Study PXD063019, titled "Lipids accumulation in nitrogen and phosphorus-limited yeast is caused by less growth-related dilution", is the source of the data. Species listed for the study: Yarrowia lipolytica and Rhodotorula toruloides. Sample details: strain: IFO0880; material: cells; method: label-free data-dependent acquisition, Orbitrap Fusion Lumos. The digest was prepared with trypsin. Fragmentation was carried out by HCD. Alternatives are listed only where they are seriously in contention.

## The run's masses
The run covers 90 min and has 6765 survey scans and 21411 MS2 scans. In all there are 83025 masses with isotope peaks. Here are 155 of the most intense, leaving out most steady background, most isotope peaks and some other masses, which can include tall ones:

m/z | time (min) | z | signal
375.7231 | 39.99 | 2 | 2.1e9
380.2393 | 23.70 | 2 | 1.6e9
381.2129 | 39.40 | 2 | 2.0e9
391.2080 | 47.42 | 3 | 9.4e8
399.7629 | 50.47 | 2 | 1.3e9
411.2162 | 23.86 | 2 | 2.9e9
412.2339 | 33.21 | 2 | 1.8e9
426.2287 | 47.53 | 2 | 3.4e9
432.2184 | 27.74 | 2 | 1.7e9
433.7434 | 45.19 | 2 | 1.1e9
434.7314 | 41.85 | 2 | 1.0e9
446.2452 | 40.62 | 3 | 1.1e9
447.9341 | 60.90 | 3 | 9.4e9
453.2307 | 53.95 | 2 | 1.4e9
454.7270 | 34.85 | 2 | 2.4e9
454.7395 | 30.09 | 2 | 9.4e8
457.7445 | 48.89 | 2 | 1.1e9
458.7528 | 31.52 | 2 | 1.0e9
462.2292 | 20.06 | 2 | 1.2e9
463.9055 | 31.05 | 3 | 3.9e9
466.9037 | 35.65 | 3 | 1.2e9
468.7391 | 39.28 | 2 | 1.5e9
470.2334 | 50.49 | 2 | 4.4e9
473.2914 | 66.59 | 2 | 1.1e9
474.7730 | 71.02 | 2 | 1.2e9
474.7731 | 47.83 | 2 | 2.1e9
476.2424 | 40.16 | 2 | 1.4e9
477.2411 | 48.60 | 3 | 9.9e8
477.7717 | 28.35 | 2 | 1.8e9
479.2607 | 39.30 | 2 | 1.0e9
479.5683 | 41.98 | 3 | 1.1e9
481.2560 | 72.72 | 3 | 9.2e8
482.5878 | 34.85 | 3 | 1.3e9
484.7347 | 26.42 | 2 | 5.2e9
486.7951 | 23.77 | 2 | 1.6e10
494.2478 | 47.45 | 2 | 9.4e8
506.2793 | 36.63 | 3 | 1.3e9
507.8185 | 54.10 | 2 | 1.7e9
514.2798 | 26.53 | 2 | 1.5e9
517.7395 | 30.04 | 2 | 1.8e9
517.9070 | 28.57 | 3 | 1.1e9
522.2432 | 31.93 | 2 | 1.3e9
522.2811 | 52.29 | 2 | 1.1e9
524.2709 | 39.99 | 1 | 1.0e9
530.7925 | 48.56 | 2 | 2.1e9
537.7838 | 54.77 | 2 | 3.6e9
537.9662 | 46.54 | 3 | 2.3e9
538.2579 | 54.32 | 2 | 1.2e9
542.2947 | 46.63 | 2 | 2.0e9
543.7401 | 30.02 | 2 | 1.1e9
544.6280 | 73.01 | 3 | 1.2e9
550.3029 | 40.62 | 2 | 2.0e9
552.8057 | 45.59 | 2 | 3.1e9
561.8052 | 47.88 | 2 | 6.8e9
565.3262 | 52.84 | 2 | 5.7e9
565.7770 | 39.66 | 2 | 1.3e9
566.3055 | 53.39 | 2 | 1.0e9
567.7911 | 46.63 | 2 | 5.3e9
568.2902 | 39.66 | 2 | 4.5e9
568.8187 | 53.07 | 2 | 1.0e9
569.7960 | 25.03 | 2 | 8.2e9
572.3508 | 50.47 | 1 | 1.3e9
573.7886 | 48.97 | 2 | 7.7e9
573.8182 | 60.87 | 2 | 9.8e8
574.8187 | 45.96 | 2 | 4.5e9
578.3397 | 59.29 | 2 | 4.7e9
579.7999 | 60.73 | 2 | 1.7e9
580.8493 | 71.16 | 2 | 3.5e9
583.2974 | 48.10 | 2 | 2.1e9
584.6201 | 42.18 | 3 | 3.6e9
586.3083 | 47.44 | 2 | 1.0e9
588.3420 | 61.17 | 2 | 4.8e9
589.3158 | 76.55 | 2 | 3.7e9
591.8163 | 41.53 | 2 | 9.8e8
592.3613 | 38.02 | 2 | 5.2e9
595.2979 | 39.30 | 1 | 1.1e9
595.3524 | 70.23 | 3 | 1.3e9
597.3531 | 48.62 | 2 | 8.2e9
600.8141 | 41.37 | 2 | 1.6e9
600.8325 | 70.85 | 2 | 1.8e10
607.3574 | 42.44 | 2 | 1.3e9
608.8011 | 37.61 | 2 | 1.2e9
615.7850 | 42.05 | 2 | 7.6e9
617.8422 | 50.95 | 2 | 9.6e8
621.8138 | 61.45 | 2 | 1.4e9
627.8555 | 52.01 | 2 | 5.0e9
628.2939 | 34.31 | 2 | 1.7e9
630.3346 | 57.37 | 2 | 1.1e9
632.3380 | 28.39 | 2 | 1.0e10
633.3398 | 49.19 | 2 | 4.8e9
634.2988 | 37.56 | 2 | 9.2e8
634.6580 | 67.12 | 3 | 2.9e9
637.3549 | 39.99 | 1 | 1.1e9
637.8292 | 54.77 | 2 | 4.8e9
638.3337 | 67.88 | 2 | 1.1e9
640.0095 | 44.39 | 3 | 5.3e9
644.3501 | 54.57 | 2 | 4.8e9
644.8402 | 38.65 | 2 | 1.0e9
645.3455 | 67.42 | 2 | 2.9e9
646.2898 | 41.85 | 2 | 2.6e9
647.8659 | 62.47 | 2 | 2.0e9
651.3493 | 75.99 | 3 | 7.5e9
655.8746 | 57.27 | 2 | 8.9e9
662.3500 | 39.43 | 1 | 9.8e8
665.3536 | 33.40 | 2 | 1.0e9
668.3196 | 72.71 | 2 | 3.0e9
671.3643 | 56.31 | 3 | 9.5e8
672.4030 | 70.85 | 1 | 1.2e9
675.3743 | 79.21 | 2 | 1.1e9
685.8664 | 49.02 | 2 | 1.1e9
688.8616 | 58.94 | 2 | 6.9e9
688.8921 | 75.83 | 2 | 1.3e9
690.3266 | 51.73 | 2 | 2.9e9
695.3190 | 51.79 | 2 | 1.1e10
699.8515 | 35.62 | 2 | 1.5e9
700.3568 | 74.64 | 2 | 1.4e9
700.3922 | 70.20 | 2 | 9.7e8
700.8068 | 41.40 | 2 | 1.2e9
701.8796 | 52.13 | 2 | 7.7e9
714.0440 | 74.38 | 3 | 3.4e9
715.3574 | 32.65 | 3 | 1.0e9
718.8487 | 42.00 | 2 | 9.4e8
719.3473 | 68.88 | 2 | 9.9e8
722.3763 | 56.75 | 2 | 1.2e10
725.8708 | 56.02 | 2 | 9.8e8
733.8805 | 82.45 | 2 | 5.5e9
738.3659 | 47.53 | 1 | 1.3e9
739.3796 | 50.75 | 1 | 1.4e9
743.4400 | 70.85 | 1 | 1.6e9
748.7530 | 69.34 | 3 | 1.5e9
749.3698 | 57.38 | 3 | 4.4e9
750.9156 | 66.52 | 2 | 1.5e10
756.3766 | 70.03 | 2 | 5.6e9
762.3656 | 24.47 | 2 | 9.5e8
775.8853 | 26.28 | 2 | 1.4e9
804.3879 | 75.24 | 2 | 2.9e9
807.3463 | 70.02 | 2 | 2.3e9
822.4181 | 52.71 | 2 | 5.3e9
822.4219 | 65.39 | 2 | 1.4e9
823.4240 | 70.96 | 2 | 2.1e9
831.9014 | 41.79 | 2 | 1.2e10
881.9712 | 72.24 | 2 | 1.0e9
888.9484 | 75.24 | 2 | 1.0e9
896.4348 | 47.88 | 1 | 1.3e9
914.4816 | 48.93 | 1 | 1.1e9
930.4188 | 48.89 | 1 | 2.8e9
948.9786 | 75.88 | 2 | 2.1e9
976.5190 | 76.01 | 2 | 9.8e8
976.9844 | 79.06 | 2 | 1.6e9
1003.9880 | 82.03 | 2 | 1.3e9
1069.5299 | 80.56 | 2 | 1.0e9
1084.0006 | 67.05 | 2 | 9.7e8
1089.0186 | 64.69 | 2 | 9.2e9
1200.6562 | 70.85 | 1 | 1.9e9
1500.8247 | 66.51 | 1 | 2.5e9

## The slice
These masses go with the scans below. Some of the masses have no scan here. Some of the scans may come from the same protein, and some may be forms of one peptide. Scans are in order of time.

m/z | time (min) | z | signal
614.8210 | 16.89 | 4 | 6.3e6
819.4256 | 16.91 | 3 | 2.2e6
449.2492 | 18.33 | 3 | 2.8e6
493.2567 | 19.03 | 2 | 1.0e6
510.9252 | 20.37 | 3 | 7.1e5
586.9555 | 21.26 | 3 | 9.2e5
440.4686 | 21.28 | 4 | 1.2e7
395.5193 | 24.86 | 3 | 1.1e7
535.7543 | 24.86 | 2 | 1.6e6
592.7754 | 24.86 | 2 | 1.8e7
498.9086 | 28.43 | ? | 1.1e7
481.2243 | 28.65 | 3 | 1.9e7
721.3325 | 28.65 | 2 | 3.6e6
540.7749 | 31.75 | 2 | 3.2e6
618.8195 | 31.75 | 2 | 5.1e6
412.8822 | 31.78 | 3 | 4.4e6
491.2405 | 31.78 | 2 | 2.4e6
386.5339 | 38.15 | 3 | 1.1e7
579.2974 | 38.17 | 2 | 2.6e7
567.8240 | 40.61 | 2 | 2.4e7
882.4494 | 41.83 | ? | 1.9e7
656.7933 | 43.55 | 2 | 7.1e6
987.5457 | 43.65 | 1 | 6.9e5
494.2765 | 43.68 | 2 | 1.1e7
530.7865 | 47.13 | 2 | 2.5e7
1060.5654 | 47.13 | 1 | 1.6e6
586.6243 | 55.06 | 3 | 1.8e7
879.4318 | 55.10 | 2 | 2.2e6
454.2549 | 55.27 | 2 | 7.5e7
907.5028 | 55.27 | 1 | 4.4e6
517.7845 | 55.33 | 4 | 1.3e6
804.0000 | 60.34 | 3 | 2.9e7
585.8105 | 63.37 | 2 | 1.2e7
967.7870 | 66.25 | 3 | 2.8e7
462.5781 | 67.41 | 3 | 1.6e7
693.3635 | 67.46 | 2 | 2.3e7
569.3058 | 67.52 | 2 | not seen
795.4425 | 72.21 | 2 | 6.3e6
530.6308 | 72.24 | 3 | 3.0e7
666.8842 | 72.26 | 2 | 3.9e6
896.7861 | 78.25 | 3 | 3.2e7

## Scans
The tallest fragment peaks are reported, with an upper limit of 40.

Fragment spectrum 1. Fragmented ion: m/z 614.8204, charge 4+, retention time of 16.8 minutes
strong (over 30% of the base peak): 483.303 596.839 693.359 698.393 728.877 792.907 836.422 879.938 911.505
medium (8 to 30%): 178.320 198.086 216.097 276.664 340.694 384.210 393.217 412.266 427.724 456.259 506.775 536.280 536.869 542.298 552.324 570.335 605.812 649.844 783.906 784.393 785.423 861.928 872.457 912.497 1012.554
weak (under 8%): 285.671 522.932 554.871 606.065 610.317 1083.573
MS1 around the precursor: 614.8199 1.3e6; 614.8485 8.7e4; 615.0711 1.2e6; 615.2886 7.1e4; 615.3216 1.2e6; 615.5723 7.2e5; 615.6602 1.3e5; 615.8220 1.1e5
Interpreted peaks: 728.877 y14²⁺, 693.359 y13²⁺, 879.938 y17²⁺, 911.505 y8, 836.422 y16²⁺, 483.303 b5, 792.907 y15²⁺, 698.393 b7, 649.844 y12²⁺, 570.335 b6, 784.393 y15-NH3²⁺, 785.423 b8, 536.280 b11²⁺, 412.266 b4, 216.097 int. SQ, 384.210 b8-H2O²⁺, 340.694 b7-H2O²⁺, 456.259 y8²⁺, 542.298 y10²⁺, 1012.554 y9, 783.906 y15-H2O²⁺, 427.724 b9-H2O²⁺, 198.086 int. SQ-H2O, 552.324 b6-H2O, 393.217 b8²⁺, 276.664 b6-H2O²⁺, 506.775 y9²⁺, 872.457 b9, 285.671 b6²⁺, 610.317 precursor-H2O⁴⁺
Interpretation: RALAASQSSQASSQATPSQQRPAK
ID confidence: 99%

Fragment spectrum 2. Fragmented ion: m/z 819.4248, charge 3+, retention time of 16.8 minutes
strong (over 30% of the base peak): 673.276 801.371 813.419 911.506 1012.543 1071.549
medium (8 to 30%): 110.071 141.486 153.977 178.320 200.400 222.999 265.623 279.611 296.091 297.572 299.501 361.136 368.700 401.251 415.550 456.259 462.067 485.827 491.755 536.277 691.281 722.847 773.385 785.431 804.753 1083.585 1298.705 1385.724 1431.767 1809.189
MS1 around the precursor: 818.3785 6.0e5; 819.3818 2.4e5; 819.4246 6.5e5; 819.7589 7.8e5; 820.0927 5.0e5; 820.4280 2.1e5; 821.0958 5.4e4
Same neutral mass as scan 1, in a different charge state and at about the same time. Shared peaks include that scan's b8, b11²⁺, y8, y8²⁺ and y9.
Interpreted peaks: 911.506 y8, 813.419 precursor-H2O³⁺, 1071.549 b11, 1012.543 y9, 1083.585 y10, 536.277 b11²⁺, 722.847 b15²⁺, 456.259 y8²⁺, 773.385 b16²⁺, 1298.705 y12, 1385.724 y13, 491.755 b10-H2O²⁺, 785.431 b8
Interpretation: RALAASQSSQASSQATPSQQRPAK
ID confidence: 90%

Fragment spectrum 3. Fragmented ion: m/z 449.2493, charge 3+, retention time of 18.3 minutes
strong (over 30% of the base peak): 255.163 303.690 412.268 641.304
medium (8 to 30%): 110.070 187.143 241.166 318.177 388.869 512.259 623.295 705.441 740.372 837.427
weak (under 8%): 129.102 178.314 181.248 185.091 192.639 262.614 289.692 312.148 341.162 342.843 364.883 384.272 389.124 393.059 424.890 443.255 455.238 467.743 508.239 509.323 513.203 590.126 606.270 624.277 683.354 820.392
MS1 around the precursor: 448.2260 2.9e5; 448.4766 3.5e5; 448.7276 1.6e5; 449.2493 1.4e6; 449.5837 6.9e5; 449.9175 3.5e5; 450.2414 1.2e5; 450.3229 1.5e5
Interpreted peaks: 255.163 b5²⁺, 412.268 b4, 303.690 b6²⁺, 641.304 y6, 512.259 y5, 740.372 y7, 623.295 y6-H2O, 837.427 y8, 110.070 immonium H, 705.441 b7, 318.177 y3, 467.743 y9²⁺, 312.148 y6-H2O²⁺, 384.272 a4, 129.102 y1-H2O, 455.238 y4, 509.323 b5, 820.392 y8-NH3, 624.277 y6-NH3
Interpretation: GRVVPPVEGHNGK
ID confidence: 99%

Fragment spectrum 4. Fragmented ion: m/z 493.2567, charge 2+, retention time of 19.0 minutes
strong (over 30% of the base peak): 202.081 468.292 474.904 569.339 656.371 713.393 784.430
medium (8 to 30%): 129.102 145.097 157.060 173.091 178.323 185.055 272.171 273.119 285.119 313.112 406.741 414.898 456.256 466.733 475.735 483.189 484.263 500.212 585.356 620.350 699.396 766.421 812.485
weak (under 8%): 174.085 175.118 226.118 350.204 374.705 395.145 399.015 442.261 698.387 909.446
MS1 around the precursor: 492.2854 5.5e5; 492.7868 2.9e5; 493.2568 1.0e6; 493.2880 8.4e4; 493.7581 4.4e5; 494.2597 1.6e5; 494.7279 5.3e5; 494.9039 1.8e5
Interpreted peaks: 784.430 y8, 713.393 y7, 202.081 b2, 468.292 y4, 656.371 y6, 569.339 y5, 273.119 b3, 272.171 y2, 313.112 b4-NH3, 185.055 b2-NH3, 766.421 y8-H2O, 500.212 b6-H2O, 175.118 y1, 174.085 a2
Interpretation: SNAGSTPVPR
ID confidence: 99%

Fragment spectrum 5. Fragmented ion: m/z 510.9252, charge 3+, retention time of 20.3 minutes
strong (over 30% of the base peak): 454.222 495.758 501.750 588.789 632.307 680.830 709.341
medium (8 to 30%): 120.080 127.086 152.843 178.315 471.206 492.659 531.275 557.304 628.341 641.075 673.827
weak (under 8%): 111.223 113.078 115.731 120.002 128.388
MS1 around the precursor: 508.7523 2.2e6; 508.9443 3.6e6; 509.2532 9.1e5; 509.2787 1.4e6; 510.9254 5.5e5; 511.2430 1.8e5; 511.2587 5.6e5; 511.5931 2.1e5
Interpreted peaks: 454.222 y15³⁺, 709.341 y16²⁺, 495.758 y11²⁺, 680.830 y15²⁺, 632.307 y14²⁺, 588.789 y13²⁺, 531.275 y12²⁺
Interpretation: LGPSDAGTSTGAGAGRR
ID confidence: 90%

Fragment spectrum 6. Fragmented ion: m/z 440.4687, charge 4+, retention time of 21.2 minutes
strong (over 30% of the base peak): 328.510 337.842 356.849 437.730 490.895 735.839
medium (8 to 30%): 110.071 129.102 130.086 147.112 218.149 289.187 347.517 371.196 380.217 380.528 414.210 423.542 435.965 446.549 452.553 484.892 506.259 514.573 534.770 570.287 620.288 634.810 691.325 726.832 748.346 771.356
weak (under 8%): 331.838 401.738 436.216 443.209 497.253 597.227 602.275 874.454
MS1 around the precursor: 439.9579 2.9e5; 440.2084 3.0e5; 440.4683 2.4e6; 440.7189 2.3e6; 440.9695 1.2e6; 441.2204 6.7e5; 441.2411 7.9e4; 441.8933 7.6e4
Interpreted peaks: 437.730 b7²⁺, 490.895 b13³⁺, 356.849 b9³⁺, 735.839 b13²⁺, 337.842 b8³⁺, 110.071 immonium H, 423.542 b11³⁺, 147.112 y1, 130.086 y1-NH3, 129.102 y1-H2O, 435.965 precursor-H2O⁴⁺, 620.288 y6, 748.346 y8, 289.187 y3, 506.259 b8²⁺, 380.528 b10³⁺, 514.573 b14³⁺, 534.770 b9²⁺, 771.356 b14²⁺, 452.553 b12³⁺, 691.325 y7, 218.149 y2, 570.287 b10²⁺, 726.832 b13-H2O²⁺, 634.810 b11²⁺, 380.217 b6²⁺, 874.454 b7, 436.216 precursor-H2O⁴⁺ M+1, 602.275 y6-H2O, 443.209 y9²⁺, 497.253 b8-H2O²⁺
Interpretation: RRFGLEDHGAESDAAK
ID confidence: 99%

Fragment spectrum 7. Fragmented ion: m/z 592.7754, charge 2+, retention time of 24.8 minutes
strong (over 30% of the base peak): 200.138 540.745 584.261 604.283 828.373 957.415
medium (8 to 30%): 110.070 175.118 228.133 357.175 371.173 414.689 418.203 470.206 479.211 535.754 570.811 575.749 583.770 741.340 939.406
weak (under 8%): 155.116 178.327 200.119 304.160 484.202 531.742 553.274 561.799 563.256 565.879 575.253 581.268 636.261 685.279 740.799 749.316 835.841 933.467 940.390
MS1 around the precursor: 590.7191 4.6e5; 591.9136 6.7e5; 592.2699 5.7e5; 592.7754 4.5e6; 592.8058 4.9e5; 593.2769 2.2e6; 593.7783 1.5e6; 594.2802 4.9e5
Interpreted peaks: 957.415 y7, 200.138 a2, 828.373 y6, 584.261 precursor-NH3²⁺, 604.283 y4, 741.340 y5, 228.133 b2, 479.211 y7²⁺, 175.118 y1, 470.206 y7-H2O²⁺, 535.754 y8²⁺, 414.689 y6²⁺, 418.203 y3, 357.175 b3, 110.070 immonium H, 583.770 precursor-H2O²⁺, 371.173 y5²⁺, 939.406 y7-H2O, 563.256 b5-H2O, 940.390 y7-NH3, 581.268 b5, 553.274 a5, 304.160 y2
Interpretation: NIESHWNER
ID confidence: 99%

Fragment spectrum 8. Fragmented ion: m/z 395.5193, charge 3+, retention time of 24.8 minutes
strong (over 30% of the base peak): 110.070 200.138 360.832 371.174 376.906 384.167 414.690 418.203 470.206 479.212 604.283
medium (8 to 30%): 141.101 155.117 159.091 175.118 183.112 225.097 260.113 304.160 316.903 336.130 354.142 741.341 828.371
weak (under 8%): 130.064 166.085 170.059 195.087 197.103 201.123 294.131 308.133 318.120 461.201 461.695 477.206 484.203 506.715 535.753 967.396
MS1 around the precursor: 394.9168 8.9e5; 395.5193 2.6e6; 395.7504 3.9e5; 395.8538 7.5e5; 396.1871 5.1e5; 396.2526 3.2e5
The same neutral mass as scan 7, in a different charge state and at about the same time. Shared peaks include scan 7's y3, y4, y5, y5²⁺, y6, y6²⁺, y7²⁺ and y8²⁺.
Interpreted peaks: 604.283 y4, 470.206 y7-H2O²⁺, 371.174 y5²⁺, 414.690 y6²⁺, 200.138 a2, 418.203 y3, 110.070 immonium H, 479.212 y7²⁺, 175.118 y1, 336.130 int. ESH-H2O, 225.097 int. SH, 159.091 immonium W, 304.160 y2, 741.341 y5, 828.371 y6, 354.142 int. ESH, 535.753 y8²⁺, 294.131 y4-NH3²⁺, 197.103 int. SH-CO
Interpretation: NIESHWNER
ID confidence: 99%

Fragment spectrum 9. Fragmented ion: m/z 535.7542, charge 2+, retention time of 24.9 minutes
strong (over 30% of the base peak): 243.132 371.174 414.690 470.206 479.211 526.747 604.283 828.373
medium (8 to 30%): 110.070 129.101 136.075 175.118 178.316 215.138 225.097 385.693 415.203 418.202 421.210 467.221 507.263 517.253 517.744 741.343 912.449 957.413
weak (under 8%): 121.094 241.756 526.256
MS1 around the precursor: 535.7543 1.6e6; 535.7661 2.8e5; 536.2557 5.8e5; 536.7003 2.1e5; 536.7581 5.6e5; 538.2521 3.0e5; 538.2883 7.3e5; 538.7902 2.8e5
Against scan 8, this peptide measures about 114.04 Da lighter. The two peak together, so the shorter may have broken off the longer in the ion source. Shared peaks include scan 8's y1, y3, y4, y5, y5²⁺, y6, y6²⁺ and y7²⁺.
Interpreted peaks: 414.690 y6²⁺, 828.373 y6, 604.283 y4, 371.174 y5²⁺, 470.206 y7-H2O²⁺, 526.747 precursor-H2O²⁺, 479.211 y7²⁺, 243.132 b2, 957.413 y7, 215.138 a2, 110.070 immonium H, 418.202 y3, 225.097 int. SH, 741.343 y5, 175.118 y1, 467.221 b4
Interpretation: IESHWNER
ID confidence: 99%

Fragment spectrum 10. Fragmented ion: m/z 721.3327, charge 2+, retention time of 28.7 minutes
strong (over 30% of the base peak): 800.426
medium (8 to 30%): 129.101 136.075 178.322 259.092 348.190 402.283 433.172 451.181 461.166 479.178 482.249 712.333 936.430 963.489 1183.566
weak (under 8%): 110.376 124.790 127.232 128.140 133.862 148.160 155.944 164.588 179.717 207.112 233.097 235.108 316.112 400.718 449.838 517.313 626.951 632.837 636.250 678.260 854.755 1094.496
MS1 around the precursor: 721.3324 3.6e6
Interpreted peaks: 800.426 y7, 963.489 y8, 712.333 precursor-H2O²⁺, 136.075 immonium Y, 461.166 b4-H2O, 402.283 y3, 482.249 y8²⁺, 1183.566 y10, 451.181 a4, 479.178 b4, 259.092 b2, 129.101 y1-H2O, 400.718 y7²⁺, 517.313 y4, 316.112 b3
Interpretation: EQ[Deamidated]GYYPADDVRK
ID confidence: 98%

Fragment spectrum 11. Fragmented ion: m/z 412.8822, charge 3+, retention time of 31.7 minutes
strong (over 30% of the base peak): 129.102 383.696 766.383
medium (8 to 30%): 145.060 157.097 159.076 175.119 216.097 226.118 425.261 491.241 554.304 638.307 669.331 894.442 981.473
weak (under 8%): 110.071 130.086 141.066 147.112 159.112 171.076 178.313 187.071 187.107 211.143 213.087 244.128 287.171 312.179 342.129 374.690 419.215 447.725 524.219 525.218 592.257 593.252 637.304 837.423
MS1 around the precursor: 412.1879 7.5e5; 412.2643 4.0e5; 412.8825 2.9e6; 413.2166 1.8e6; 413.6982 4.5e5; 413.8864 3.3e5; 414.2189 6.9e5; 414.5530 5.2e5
Interpreted peaks: 383.696 y6²⁺, 766.383 y6, 129.102 a2, 669.331 y5, 554.304 y4, 894.442 y8, 491.241 y9²⁺, 157.097 b2, 981.473 y9, 145.060 int. SG, 226.118 int. GAP, 175.119 y1, 216.097 int. SGA, 425.261 y3, 419.215 y7²⁺, 312.179 y2, 110.071 immonium H, 159.112 int. VS-CO, 447.725 y8²⁺, 187.107 int. VS, 213.087 int. PD, 837.423 y7, 374.690 y6-H2O²⁺, 244.128 int. VSG, 342.129 int. PDE
Interpretation: GVVSGAPDELHR
ID confidence: 99%

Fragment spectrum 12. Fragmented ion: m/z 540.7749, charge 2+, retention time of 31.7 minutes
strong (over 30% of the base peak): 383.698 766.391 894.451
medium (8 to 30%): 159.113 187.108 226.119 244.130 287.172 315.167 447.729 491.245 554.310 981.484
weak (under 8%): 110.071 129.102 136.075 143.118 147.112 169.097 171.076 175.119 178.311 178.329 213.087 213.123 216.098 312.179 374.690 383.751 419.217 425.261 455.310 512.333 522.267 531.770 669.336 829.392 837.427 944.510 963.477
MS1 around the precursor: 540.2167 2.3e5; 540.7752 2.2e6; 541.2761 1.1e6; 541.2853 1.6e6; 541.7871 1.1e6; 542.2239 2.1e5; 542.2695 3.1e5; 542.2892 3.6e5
Relative to scan 11, this peptide measures about 156.09 Da lighter. The two peak together, so the shorter may have broken off the longer in the ion source. Shared peaks include that scan's y6, y6²⁺, y7, y7²⁺, y8, y8²⁺, y9 and y9²⁺.
Interpreted peaks: 766.391 y6, 383.698 y6²⁺, 894.451 y8, 226.119 b3-H2O, 981.484 y9, 491.245 y9²⁺, 287.172 a4, 244.130 b3, 315.167 b4, 447.729 y8²⁺, 187.108 b2, 159.113 a2, 554.310 y4, 669.336 y5, 175.119 y1, 419.217 y7²⁺, 216.098 int. SGA, 110.071 immonium H, 531.770 precursor-H2O²⁺, 312.179 y2, 837.427 y7, 213.087 int. PD, 169.097 b2-H2O, 963.477 y9-H2O, 374.690 y6-H2O²⁺, 425.261 y3
Interpretation: VSGAPDELHR
ID confidence: 99%

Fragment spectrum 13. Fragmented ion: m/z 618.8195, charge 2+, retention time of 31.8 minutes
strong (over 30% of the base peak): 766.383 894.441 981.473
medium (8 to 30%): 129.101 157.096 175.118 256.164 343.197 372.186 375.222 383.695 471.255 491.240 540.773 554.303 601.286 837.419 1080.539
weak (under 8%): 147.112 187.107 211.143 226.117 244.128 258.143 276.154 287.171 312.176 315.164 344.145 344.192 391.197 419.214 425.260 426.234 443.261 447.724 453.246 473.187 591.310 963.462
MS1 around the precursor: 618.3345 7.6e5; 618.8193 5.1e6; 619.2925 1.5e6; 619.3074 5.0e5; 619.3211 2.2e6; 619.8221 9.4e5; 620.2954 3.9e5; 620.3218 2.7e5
Same neutral mass as scan 11, in a different charge state and at about the same time. Recurring here: that scan's y6, y6²⁺, y7, y7²⁺, y8, y8²⁺, y9 and y9²⁺.
Interpreted peaks: 766.383 y6, 981.473 y9, 894.441 y8, 540.773 y10²⁺, 129.101 a2, 491.240 y9²⁺, 383.695 y6²⁺, 1080.539 y10, 256.164 b3, 157.096 b2, 837.419 y7, 554.303 y4, 471.255 b6, 343.197 b4, 175.118 y1, 244.128 int. VSG, 187.107 int. VS, 443.261 a6, 447.724 y8²⁺, 226.117 int. GAP, 315.164 int. VSGA, 312.176 y2, 419.214 y7²⁺, 425.260 y3, 453.246 b6-H2O, 963.462 y9-H2O
Interpretation: GVVSGAPDELHR
ID confidence: 99%

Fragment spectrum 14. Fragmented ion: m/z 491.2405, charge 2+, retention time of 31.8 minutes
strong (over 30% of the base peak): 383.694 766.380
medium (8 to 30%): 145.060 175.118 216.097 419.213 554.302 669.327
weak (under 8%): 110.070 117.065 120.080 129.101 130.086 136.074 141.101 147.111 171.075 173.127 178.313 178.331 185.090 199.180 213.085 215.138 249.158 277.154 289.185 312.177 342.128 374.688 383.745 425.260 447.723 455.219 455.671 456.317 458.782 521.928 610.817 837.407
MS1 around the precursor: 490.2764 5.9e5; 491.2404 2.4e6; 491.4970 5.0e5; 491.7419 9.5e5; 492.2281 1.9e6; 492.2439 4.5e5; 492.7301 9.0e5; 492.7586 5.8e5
Relative to scan 12, this peptide measures about 99.07 Da lighter. The two peak together, so the shorter may have broken off the longer in the ion source. Recurring here: that scan's y2, y3, y4, y5, y6, y6²⁺, y7²⁺ and y8²⁺. Moved by the same mass: scan 12's b3 to 145.060 (b2 here), b4 to 216.097 (b3 here).
Interpreted peaks: 383.694 y6²⁺, 766.380 y6, 145.060 b2, 669.327 y5, 419.213 y7²⁺, 216.097 b3, 554.302 y4, 175.118 y1, 312.177 y2, 110.070 immonium H, 213.085 int. PD, 425.260 y3, 374.688 y6-H2O²⁺, 447.723 y8²⁺, 117.065 a2, 342.128 int. PDE, 185.090 int. PD-CO
Interpretation: SGAPDELHR
ID confidence: 99%

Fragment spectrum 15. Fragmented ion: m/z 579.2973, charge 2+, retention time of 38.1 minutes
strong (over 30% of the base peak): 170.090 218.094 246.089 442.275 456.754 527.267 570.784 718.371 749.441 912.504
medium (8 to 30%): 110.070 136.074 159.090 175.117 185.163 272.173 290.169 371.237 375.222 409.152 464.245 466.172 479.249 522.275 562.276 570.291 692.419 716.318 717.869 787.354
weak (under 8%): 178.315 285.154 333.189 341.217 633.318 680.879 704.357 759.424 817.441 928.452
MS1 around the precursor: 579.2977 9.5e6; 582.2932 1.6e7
Interpreted peaks: 912.504 y8, 749.441 y7, 456.754 y8²⁺, 218.094 a2, 442.275 y4, 246.089 b2, 570.784 precursor-NH3²⁺, 371.237 y3, 522.275 y9²⁺, 409.152 b3, 136.074 immonium Y, 692.419 y6, 375.222 y7²⁺, 466.172 b4, 290.169 y5²⁺, 175.117 y1, 787.354 b7, 716.318 b6, 570.291 precursor-H2O²⁺, 110.070 immonium H
Interpretation: NMYGLHAPVR
ID confidence: 99%

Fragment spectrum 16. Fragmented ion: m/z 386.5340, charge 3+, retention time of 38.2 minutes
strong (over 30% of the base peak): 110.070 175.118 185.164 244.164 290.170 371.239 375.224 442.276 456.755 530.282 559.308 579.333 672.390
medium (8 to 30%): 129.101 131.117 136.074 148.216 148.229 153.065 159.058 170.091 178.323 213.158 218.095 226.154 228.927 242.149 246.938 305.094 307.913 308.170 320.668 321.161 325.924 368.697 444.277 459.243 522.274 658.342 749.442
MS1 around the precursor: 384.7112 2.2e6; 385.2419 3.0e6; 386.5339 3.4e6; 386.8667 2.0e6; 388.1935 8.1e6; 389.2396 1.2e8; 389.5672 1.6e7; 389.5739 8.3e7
Same neutral mass as scan 15, at another charge and at about the same time. Shared peaks include that scan's y1, y3, y4, y5²⁺, y7, y7²⁺, y8²⁺ and y9²⁺.
Interpreted peaks: 290.170 y5²⁺, 456.755 y8²⁺, 371.239 y3, 442.276 y4, 375.224 y7²⁺, 110.070 immonium H, 579.333 y5, 175.118 y1, 136.074 immonium Y, 218.095 a2, 749.442 y7, 308.170 int. GLH, 522.274 y9²⁺
Interpretation: NMYGLHAPVR
ID confidence: 99%

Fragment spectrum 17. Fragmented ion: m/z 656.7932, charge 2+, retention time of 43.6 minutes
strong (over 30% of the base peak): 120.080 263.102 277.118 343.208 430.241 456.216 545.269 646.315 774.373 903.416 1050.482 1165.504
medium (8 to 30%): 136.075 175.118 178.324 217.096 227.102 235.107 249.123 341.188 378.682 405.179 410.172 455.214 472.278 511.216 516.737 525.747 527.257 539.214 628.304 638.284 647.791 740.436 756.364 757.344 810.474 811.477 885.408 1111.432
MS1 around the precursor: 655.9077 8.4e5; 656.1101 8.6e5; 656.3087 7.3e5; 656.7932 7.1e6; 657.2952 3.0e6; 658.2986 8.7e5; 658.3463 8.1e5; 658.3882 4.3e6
Interpreted peaks: 774.373 y7, 120.080 immonium F, 646.315 y6, 903.416 y8, 263.102 b2, 1050.482 y9, 430.241 y4, 545.269 y5, 343.208 y3, 277.118 int. FE, 1165.504 y10, 235.107 a2, 628.304 y6-H2O, 410.172 b3, 525.747 y9²⁺, 757.344 y7-NH3, 885.408 y8-H2O, 527.257 y5-H2O, 539.214 b4, 249.123 int. FE-CO, 405.179 int. FEQ, 378.682 y7-H2O²⁺, 175.118 y1, 516.737 y9-H2O²⁺, 647.791 precursor-H2O²⁺, 756.364 y7-H2O, 511.216 a4
Interpretation: FDFEQTDSPAR
ID confidence: 99%

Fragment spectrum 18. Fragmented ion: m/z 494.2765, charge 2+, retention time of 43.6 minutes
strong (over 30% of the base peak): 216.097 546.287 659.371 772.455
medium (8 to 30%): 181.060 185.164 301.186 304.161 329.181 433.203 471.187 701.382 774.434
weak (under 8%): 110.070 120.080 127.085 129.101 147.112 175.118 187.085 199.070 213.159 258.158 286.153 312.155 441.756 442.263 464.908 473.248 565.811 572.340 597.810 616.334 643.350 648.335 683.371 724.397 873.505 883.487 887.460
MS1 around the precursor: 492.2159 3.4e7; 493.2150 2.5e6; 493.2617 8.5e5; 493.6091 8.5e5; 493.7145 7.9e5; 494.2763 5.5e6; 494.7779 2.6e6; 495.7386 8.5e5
Interpreted peaks: 772.455 y6, 216.097 b2, 659.371 y5, 546.287 y4, 329.181 b3, 301.186 a3, 433.203 y3, 304.161 y2, 883.487 y7-NH3, 286.153 y2-H2O, 175.118 y1, 199.070 b2-NH3, 442.263 b4, 441.756 y7-H2O²⁺, 312.155 b3-NH3
Interpretation: SQLLLEER
ID confidence: 98%

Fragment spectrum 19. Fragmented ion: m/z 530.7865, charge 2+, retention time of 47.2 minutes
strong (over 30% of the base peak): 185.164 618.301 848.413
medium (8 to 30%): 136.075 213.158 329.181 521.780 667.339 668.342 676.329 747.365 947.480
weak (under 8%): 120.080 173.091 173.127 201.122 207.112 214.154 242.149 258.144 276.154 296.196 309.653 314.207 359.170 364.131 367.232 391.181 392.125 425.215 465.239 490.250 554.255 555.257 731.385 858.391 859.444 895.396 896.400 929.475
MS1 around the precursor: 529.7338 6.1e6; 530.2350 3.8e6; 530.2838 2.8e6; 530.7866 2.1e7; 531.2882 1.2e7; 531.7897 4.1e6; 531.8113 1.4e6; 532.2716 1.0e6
Interpreted peaks: 848.413 y7, 185.164 a2, 213.158 b2, 676.329 y5, 947.480 y8, 747.365 y6, 521.780 precursor-H2O²⁺, 276.154 y2, 490.250 y4, 391.181 y3, 173.127 int. VT-CO, 465.239 y8-H2O²⁺, 201.122 int. VT, 359.170 int. TAW, 367.232 b4-H2O, 314.207 b3, 296.196 b3-H2O, 258.144 y2-H2O, 173.091 int. TA, 929.475 y8-H2O
Interpretation: IVTAWVDEK
ID confidence: 99%
Probable co-eluting peptide: YC[Nethylmaleimide]LESYR, 2+, precursor 529.73. Ions: 392.125 b2, 425.215 y3, 554.255 y4, 667.339 y5, 895.396 y6

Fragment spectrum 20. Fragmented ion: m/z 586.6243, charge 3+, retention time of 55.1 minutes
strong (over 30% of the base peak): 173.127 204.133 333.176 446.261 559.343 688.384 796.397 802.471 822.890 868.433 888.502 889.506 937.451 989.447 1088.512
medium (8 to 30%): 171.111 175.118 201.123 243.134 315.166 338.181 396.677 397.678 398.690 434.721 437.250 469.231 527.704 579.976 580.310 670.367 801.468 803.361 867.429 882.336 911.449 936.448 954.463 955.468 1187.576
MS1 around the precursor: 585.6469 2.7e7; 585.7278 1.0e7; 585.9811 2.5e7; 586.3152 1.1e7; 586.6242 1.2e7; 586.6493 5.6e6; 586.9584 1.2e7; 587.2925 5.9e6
Interpreted peaks: 204.133 y2, 989.447 y8, 1088.512 y9, 822.890 y15²⁺, 315.166 int. NTV, 803.361 y7, 1187.576 y10, 171.111 b2, 338.181 b4-H2O
Interpretation: IGANNTVVWDEAHFGK
ID confidence: 90%

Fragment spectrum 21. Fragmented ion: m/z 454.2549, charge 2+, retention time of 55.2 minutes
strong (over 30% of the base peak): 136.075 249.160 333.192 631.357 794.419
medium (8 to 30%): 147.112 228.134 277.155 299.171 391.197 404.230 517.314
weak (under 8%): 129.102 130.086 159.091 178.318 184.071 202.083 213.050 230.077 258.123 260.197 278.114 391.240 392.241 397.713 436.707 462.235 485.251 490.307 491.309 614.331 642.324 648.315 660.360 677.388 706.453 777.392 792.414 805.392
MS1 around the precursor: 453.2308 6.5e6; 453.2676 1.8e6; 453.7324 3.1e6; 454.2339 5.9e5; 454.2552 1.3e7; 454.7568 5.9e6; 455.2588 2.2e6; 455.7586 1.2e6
Interpreted peaks: 631.357 y5, 249.160 a2, 794.419 y6, 136.075 immonium Y, 333.192 y2, 404.230 y3, 277.155 b2, 517.314 y4, 147.112 y1, 299.171 int. NLA, 391.197 b3, 228.134 int. NL, 614.331 y5-NH3, 159.091 immonium W, 130.086 y1-NH3, 278.114 int. YN, 777.392 y6-NH3, 129.102 y1-H2O, 485.251 int. NLAW, 462.235 int. YNLA, 258.123 int. AW, 397.713 y6²⁺
Interpretation: LYNLAWK
ID confidence: 99%

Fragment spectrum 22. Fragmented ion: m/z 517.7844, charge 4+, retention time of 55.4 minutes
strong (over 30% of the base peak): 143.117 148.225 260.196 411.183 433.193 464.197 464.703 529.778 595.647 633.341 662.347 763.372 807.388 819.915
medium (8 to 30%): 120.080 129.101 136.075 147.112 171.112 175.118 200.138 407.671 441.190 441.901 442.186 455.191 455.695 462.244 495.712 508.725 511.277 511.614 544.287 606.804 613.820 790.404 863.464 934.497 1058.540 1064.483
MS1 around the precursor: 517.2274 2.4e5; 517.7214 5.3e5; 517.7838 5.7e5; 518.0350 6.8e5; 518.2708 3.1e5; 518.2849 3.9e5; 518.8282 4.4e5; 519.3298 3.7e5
Interpreted peaks: 595.647 y17³⁺, 633.341 y18³⁺, 143.117 a2, 260.196 y2, 529.778 y9²⁺, 462.244 int. PGHGL, 544.287 y15³⁺, 613.820 y11²⁺, 441.901 y12³⁺, 171.112 b2, 147.112 y1, 129.101 y1-H2O, 1058.540 y9
Interpretation: GLIPGHGLPPAPESDRVDLK
ID confidence: 90%

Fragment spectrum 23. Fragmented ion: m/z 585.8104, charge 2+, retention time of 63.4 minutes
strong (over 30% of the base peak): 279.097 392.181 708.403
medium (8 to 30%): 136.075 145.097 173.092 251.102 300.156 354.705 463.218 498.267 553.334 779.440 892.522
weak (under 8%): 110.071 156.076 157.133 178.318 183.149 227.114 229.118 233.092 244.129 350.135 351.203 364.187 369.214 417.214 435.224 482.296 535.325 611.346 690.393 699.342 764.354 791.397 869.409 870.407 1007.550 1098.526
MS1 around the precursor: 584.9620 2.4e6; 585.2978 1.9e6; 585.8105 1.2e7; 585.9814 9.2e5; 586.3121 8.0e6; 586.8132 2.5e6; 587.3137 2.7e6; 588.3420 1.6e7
Interpreted peaks: 708.403 y7, 392.181 b3, 279.097 b2, 354.705 y7²⁺, 136.075 immonium Y, 779.440 y8, 553.334 int. PIGTIA, 498.267 y5, 251.102 a2, 300.156 int. DLA, 892.522 y9, 463.218 b4, 1007.550 y10, 690.393 y7-H2O, 156.076 y1, 227.114 y2, 611.346 y6, 482.296 int. PIGTI, 229.118 int. DL, 364.187 a3, 435.224 a4, 369.214 int. PIGT, 110.071 immonium H
Interpretation: YDLAPIGTIAH
ID confidence: 99%

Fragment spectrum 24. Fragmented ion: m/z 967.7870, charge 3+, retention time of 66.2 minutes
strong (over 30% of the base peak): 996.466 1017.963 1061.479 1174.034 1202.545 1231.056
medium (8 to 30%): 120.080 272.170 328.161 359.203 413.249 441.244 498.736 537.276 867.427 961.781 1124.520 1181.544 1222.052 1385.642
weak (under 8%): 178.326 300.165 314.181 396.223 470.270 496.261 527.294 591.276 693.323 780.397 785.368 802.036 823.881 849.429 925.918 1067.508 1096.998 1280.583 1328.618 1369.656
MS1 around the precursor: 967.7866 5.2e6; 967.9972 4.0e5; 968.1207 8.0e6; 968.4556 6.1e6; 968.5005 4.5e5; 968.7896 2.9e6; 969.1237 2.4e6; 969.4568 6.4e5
Interpreted peaks: 1231.056 y27²⁺, 1174.034 y25²⁺, 996.466 y9, 1017.963 y21²⁺, 1202.545 y26²⁺, 1061.479 y22²⁺, 498.736 y9²⁺, 1181.544 y12, 413.249 a6, 961.781 precursor-H2O³⁺, 1385.642 y14, 537.276 b8-H2O, 441.244 b6, 867.427 b12, 120.080 immonium F, 1222.052 y27-H2O²⁺, 1124.520 y11, 272.170 y2, 359.203 y3, 1280.583 y28²⁺, 1096.998 y23²⁺, 591.276 y12²⁺, 1067.508 y10, 1328.618 y13, 823.881 y17²⁺, 785.368 y7, 925.918 y19²⁺, 780.397 b11, 1369.656 b18, 693.323 y14²⁺, 496.261 y4
Interpretation: LGGGGVGGPGASPSGFGGFGFGGAPNGTMHSPR
ID confidence: 99%

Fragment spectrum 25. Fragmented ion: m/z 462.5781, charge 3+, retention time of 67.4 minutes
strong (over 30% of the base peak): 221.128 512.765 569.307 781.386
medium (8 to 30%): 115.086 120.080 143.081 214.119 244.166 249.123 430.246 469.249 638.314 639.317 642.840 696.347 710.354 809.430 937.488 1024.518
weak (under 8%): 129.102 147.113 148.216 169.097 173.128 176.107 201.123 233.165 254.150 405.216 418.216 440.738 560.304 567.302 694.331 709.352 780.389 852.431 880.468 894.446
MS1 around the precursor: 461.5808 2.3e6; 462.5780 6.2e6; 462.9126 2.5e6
Interpreted peaks: 221.128 a2, 512.765 y9²⁺, 569.307 y10²⁺, 1024.518 y9, 249.123 b2, 937.488 y8, 469.249 y8²⁺, 120.080 immonium F, 244.166 y2, 809.430 y6, 696.347 y5, 430.246 y3, 642.840 y11²⁺, 173.128 int. LS-CO, 567.302 y4, 560.304 y10-H2O²⁺, 147.113 y1, 880.468 y7, 405.216 y6²⁺, 440.738 y7²⁺, 201.123 int. LS, 129.102 y1-H2O
Interpretation: TFLSGALEHWPK
ID confidence: 99%

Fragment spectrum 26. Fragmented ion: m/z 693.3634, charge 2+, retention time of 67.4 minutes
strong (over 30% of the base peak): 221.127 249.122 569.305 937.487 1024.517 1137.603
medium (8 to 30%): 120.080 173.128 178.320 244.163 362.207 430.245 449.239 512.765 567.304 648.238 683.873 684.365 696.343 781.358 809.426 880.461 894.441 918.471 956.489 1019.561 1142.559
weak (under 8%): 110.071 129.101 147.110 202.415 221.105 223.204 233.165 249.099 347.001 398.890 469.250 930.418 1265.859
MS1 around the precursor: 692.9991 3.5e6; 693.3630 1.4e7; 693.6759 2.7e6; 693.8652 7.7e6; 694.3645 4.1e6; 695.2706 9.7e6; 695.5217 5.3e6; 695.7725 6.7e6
Same neutral mass as scan 25, in a different charge state and at about the same time. Recurring here: scan 25's y5, y6, y7, y8, y8²⁺, y9, y9²⁺ and y10²⁺.
Interpreted peaks: 221.127 a2, 1024.517 y9, 249.122 b2, 1137.603 y10, 569.305 y10²⁺, 937.487 y8, 244.163 y2, 684.365 precursor-H2O²⁺, 809.426 y6, 430.245 y3, 1142.559 b10, 696.343 y5, 362.207 b3, 512.765 y9²⁺, 880.461 y7, 567.304 y4, 956.489 b9, 120.080 immonium F, 449.239 b4, 469.250 y8²⁺, 129.101 y1-H2O, 110.071 immonium H, 147.110 y1
Interpretation: TFLSGALEHWPK
ID confidence: 99%

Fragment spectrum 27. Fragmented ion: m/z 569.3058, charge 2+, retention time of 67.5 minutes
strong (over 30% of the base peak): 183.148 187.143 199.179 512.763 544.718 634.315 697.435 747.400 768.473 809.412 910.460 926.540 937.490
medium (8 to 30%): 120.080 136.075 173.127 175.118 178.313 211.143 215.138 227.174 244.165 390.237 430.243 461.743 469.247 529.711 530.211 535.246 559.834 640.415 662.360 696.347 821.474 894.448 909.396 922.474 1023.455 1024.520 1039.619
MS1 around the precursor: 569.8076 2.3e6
Compared with scan 26, the neutral mass is about 248.12 Da lighter. Recurring here: scan 26's y2, y3, y5, y8, y8²⁺, y9 and y9²⁺. Shifted by that mass: that scan's b10 to 894.448 (b8 here).
Interpreted peaks: 512.763 y9²⁺, 937.490 y8, 469.247 y8²⁺, 1024.520 y9, 244.165 y2, 696.347 y5, 173.127 a2, 430.243 y3, 894.448 b8
Interpretation: LSGALEHWPK
ID confidence: 98%

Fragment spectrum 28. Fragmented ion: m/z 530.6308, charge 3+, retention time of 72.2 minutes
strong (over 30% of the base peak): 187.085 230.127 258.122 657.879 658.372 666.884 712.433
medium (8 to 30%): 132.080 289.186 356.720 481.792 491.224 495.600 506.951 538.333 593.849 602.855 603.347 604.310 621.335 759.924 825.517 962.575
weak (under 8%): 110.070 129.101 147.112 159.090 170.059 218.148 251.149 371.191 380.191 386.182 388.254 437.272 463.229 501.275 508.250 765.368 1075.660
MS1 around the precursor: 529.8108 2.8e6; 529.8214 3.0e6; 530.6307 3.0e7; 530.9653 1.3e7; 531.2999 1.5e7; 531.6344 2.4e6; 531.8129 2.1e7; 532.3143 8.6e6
Interpreted peaks: 658.372 y12-NH3²⁺, 666.884 y12²⁺, 657.879 y12-H2O²⁺, 712.433 y7, 230.127 a2, 258.122 b2, 602.855 y11²⁺, 825.517 y8, 759.924 y13²⁺, 538.333 y10²⁺, 481.792 y9²⁺, 962.575 y9, 289.186 y3, 593.849 y11-H2O²⁺, 506.951 y13³⁺, 356.720 y7²⁺, 159.090 immonium W, 218.148 y2, 147.112 y1, 251.149 int. LH, 508.250 int. QELH, 129.101 y1-H2O, 1075.660 y10, 380.191 int. ELH, 388.254 y4, 110.070 immonium H, 371.191 int. QEL, 765.368 b6, 386.182 b3
Interpretation: AWQELHLPNLVAAK
ID confidence: 99%

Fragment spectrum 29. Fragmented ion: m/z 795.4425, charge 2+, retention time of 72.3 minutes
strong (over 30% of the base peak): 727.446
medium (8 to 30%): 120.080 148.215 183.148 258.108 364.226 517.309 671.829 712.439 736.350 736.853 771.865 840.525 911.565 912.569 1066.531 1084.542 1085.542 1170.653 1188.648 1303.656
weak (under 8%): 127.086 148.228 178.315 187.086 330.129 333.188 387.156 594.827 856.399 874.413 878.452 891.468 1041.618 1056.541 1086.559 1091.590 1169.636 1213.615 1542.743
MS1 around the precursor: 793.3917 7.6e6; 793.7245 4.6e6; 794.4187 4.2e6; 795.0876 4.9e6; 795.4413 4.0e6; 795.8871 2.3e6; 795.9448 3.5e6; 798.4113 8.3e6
Interpreted peaks: 712.439 y7, 878.452 b7
Interpretation: AWQELHLPNLVAAK
ID confidence: 60%

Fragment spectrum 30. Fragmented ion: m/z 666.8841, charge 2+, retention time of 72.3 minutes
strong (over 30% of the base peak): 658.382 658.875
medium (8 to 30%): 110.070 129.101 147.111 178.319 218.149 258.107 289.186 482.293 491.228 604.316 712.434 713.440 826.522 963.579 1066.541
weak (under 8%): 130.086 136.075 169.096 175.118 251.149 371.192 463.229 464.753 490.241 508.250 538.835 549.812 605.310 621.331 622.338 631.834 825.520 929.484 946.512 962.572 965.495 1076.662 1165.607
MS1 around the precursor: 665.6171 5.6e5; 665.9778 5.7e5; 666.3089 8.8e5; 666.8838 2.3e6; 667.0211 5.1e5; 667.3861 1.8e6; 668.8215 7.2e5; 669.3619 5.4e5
Relative to scan 28, this peptide measures about 257.12 Da lighter. The two peak together, so the shorter may have broken off the longer in the ion source. Recurring here: scan 28's y1, y2, y3, y7, y8 and y9. Moved by the same mass: scan 28's b6 to 508.250 (b4 here).
Interpreted peaks: 712.434 y7, 289.186 y3, 491.228 b4-NH3, 110.070 immonium H, 147.111 y1, 218.149 y2, 258.107 b2, 129.101 y1-H2O, 251.149 int. LH, 825.520 y8, 490.241 b4-H2O, 508.250 b4, 621.331 b5, 371.192 b3, 130.086 y1-NH3, 962.572 y9
Interpretation: QELHLPNLVAAK
ID confidence: 99%

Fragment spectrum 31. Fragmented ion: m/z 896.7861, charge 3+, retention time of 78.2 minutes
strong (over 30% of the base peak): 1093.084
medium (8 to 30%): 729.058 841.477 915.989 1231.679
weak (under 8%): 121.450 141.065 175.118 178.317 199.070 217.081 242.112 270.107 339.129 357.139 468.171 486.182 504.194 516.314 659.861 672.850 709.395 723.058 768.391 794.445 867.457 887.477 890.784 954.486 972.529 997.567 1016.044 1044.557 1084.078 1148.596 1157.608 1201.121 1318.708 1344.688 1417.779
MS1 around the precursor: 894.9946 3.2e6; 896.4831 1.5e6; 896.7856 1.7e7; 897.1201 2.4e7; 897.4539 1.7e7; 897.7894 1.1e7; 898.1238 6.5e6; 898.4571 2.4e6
Interpreted peaks: 1093.084 y22²⁺, 915.989 y18²⁺, 841.477 y7, 1231.679 y11, 1318.708 y12, 486.182 b5-H2O, 972.529 y19²⁺, 1044.557 y21²⁺, 270.107 b3-H2O, 1016.044 y20²⁺, 1084.078 y22-H2O²⁺, 1417.779 y13, 997.567 y9, 516.314 y4, 887.477 y17²⁺, 175.118 y1, 357.139 b4-H2O, 794.445 y15²⁺, 504.194 b5, 659.861 y12²⁺, 1201.121 y24²⁺, 1148.596 y23-H2O²⁺, 141.065 b2-H2O, 217.081 int. ES, 1157.608 y23²⁺, 709.395 y13²⁺, 890.784 precursor-H2O³⁺, 242.112 int. PGS, 199.070 int. ES-H2O
Interpretation: GTESEPGSLGGEGIVSPHGVPIDLLDR
ID confidence: 99%

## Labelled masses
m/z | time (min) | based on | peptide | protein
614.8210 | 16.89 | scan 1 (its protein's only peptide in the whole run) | RALAASQSSQASSQATPSQQRPAK | Uncharacterized protein (A0A0K3C8W4) (rests on one peptide)
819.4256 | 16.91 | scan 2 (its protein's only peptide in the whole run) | RALAASQSSQASSQATPSQQRPAK | Uncharacterized protein (A0A0K3C8W4) (rests on one peptide)
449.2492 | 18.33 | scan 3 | GRVVPPVEGHNGK | Nrap protein-domain containing protein (A0A0K3C608)
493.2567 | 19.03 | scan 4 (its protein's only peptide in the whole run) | SNAGSTPVPR | FGENESH: predicted gene_5.623 protein (A0A0K3CF63) (rests on one peptide)
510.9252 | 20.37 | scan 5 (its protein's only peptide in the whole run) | LGPSDAGTSTGAGAGRR | BY PROTMAP: gi|472584899|gb|EMS22474.1| transcription regulator [Rhodosporidium toruloides NP11] gi|647400966|emb|CDR46857.1| RHTO0S13e02608g1_1 [Rhodosporidium toruloides] (A0A0K3CQM7) (rests on one peptide)
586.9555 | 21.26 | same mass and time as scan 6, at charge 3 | RRFGLEDHGAESDAAK | Nicotinate phosphoribosyltransferase (A0A0K3CKI7)
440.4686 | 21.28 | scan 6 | RRFGLEDHGAESDAAK | Nicotinate phosphoribosyltransferase (A0A0K3CKI7)
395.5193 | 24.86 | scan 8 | NIESHWNER | Dolichyl-phosphate-mannose--protein mannosyltransferase (A0A061AIL4)
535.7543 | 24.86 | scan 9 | IESHWNER | Dolichyl-phosphate-mannose--protein mannosyltransferase (A0A061AIL4)
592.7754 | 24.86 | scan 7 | NIESHWNER | Dolichyl-phosphate-mannose--protein mannosyltransferase (A0A061AIL4)
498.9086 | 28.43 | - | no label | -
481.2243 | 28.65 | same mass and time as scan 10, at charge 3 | EQ[Deamidated]GYYPADDVRK | RHTO0S22e02014g1_1 (A0A061BGF8)
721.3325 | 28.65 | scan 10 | EQ[Deamidated]GYYPADDVRK | RHTO0S22e02014g1_1 (A0A061BGF8)
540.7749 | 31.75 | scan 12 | VSGAPDELHR | NADH dehydrogenase [ubiquinone] iron-sulfur protein 4, mitochondrial (A0A0K3CML2)
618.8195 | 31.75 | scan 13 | GVVSGAPDELHR | NADH dehydrogenase [ubiquinone] iron-sulfur protein 4, mitochondrial (A0A0K3CML2)
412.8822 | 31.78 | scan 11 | GVVSGAPDELHR | NADH dehydrogenase [ubiquinone] iron-sulfur protein 4, mitochondrial (A0A0K3CML2)
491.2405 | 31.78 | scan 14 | SGAPDELHR | NADH dehydrogenase [ubiquinone] iron-sulfur protein 4, mitochondrial (A0A0K3CML2)
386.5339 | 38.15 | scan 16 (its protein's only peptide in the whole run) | NMYGLHAPVR | FGENESH: predicted gene_10.329 protein (A0A061AEE2) (rests on one peptide)
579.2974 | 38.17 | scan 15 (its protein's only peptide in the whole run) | NMYGLHAPVR | FGENESH: predicted gene_10.329 protein (A0A061AEE2) (rests on one peptide)
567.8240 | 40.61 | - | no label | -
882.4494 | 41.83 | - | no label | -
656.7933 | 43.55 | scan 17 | FDFEQTDSPAR | BY PROTMAP: gi|342319036|gb|EGU10988.1| Proteophosphoglycan ppg4 [Rhodotorula glutinis ATCC 204091] (A0A0K3CQA3)
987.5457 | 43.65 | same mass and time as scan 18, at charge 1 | SQLLLEER | Nrap protein-domain containing protein (A0A0K3C608)
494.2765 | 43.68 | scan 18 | SQLLLEER | Nrap protein-domain containing protein (A0A0K3C608)
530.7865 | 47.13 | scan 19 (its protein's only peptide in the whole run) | IVTAWVDEK | uracil phosphoribosyltransferase (A0A511KDC1) (rests on one peptide)
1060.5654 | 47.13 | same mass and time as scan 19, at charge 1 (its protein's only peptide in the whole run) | IVTAWVDEK | uracil phosphoribosyltransferase (A0A511KDC1) (rests on one peptide)
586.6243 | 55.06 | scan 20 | IGANNTVVWDEAHFGK | Dolichyl-phosphate-mannose--protein mannosyltransferase (A0A061AIL4)
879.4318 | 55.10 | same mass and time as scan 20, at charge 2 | IGANNTVVWDEAHFGK | Dolichyl-phosphate-mannose--protein mannosyltransferase (A0A061AIL4)
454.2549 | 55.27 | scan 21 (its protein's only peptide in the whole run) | LYNLAWK | BY PROTMAP: gi|472586161|gb|EMS23689.1| transcription regulator PAB1642 [Rhodosporidium toruloides NP11] gi|647397753|emb|CDR40989.1| RHTO0S05e10440g1_1 [Rhodosporidium toruloides] (A0A0K3CMT9) (rests on one peptide)
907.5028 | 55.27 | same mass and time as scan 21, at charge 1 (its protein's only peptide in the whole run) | LYNLAWK | BY PROTMAP: gi|472586161|gb|EMS23689.1| transcription regulator PAB1642 [Rhodosporidium toruloides NP11] gi|647397753|emb|CDR40989.1| RHTO0S05e10440g1_1 [Rhodosporidium toruloides] (A0A0K3CMT9) (rests on one peptide)
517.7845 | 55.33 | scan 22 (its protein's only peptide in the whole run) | GLIPGHGLPPAPESDRVDLK | Glyoxalase/Bleomycin resistance protein/Dihydroxybiphenyl dioxygenase (A0A2T0AG91) (rests on one peptide)
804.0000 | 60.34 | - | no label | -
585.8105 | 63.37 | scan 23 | YDLAPIGTIAH | Nicotinate phosphoribosyltransferase (A0A0K3CKI7)
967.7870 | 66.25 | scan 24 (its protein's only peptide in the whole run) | LGGGGVGGPGASPSGFGGFGFGGAPNGTMHSPR | RNA-binding protein VTS1 (A0A0K3CSR7) (rests on one peptide)
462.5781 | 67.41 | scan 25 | TFLSGALEHWPK | BY PROTMAP: gi|472580496|gb|EMS18292.1| metallo-beta-lactamase domain containing protein [Rhodosporidium toruloides NP11] gi|647402276|emb|CDR48558.1| RHTO0S18e02762g1_1 [Rhodosporidium toruloides] (A0A0K3CBY7)
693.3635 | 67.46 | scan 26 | TFLSGALEHWPK | BY PROTMAP: gi|472580496|gb|EMS18292.1| metallo-beta-lactamase domain containing protein [Rhodosporidium toruloides NP11] gi|647402276|emb|CDR48558.1| RHTO0S18e02762g1_1 [Rhodosporidium toruloides] (A0A0K3CBY7)
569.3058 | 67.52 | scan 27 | LSGALEHWPK | BY PROTMAP: gi|472580496|gb|EMS18292.1| metallo-beta-lactamase domain containing protein [Rhodosporidium toruloides NP11] gi|647402276|emb|CDR48558.1| RHTO0S18e02762g1_1 [Rhodosporidium toruloides] (A0A0K3CBY7)
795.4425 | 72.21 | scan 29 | AWQELHLPNLVAAK (uncertain) | BY PROTMAP: gi|342319036|gb|EGU10988.1| Proteophosphoglycan ppg4 [Rhodotorula glutinis ATCC 204091] (A0A0K3CQA3), if the peptide is right
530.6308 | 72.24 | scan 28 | AWQELHLPNLVAAK | BY PROTMAP: gi|342319036|gb|EGU10988.1| Proteophosphoglycan ppg4 [Rhodotorula glutinis ATCC 204091] (A0A0K3CQA3)
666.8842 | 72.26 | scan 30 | QELHLPNLVAAK | BY PROTMAP: gi|342319036|gb|EGU10988.1| Proteophosphoglycan ppg4 [Rhodotorula glutinis ATCC 204091] (A0A0K3CQA3)
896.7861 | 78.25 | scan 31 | GTESEPGSLGGEGIVSPHGVPIDLLDR | RuvB-like helicase (A0A0K3C6S2)

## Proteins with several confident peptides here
- Scans 3 and 18: 2 peptides of Nrap protein-domain containing protein (FGENESH: predicted gene_2.164, A0A0K3C608). These scans cover residues 241-253 and 942-949 of its 1308 residues.
- Scans 6 and 23: 2 peptides of Nicotinate phosphoribosyltransferase (FGENESH: predicted gene_12.200, A0A0K3CKI7). These scans cover residues 232-242 and 434-449 of its 454 residues.
- Scans 7, 8, 9 and 20: 3 peptides of Dolichyl-phosphate-mannose--protein mannosyltransferase (RHTO0S_02e14356g, A0A061AIL4). These scans cover residues 189-204 and 633-641 of its 858 residues.
- Scans 11, 12, 13 and 14: 3 peptides of NADH dehydrogenase [ubiquinone] iron-sulfur protein 4, mitochondrial (FGENESH: predicted gene_11.279, A0A0K3CML2). These scans cover residues 52-63 of its 169 residues.
- Scans 17, 28 and 30: 3 peptides of BY PROTMAP: gi|342319036|gb|EGU10988.1| Proteophosphoglycan ppg4 [Rhodotorula glutinis ATCC 204091] (FGENESH: predicted gene_14.71, A0A0K3CQA3). These scans cover residues 559-572 and 1082-1092 of its 1700 residues. Scan 29 may belong here too.
- Scans 25, 26 and 27: 2 peptides of BY PROTMAP: gi|472580496|gb|EMS18292.1| metallo-beta-lactamase domain containing protein [Rhodosporidium toruloides NP11] gi|647402276|emb|CDR48558.1| RHTO0S18e02762g1_1 [Rhodosporidium toruloides] (FGENESH: predicted gene_4.25, A0A0K3CBY7). These scans cover residues 79-90 of its 396 residues.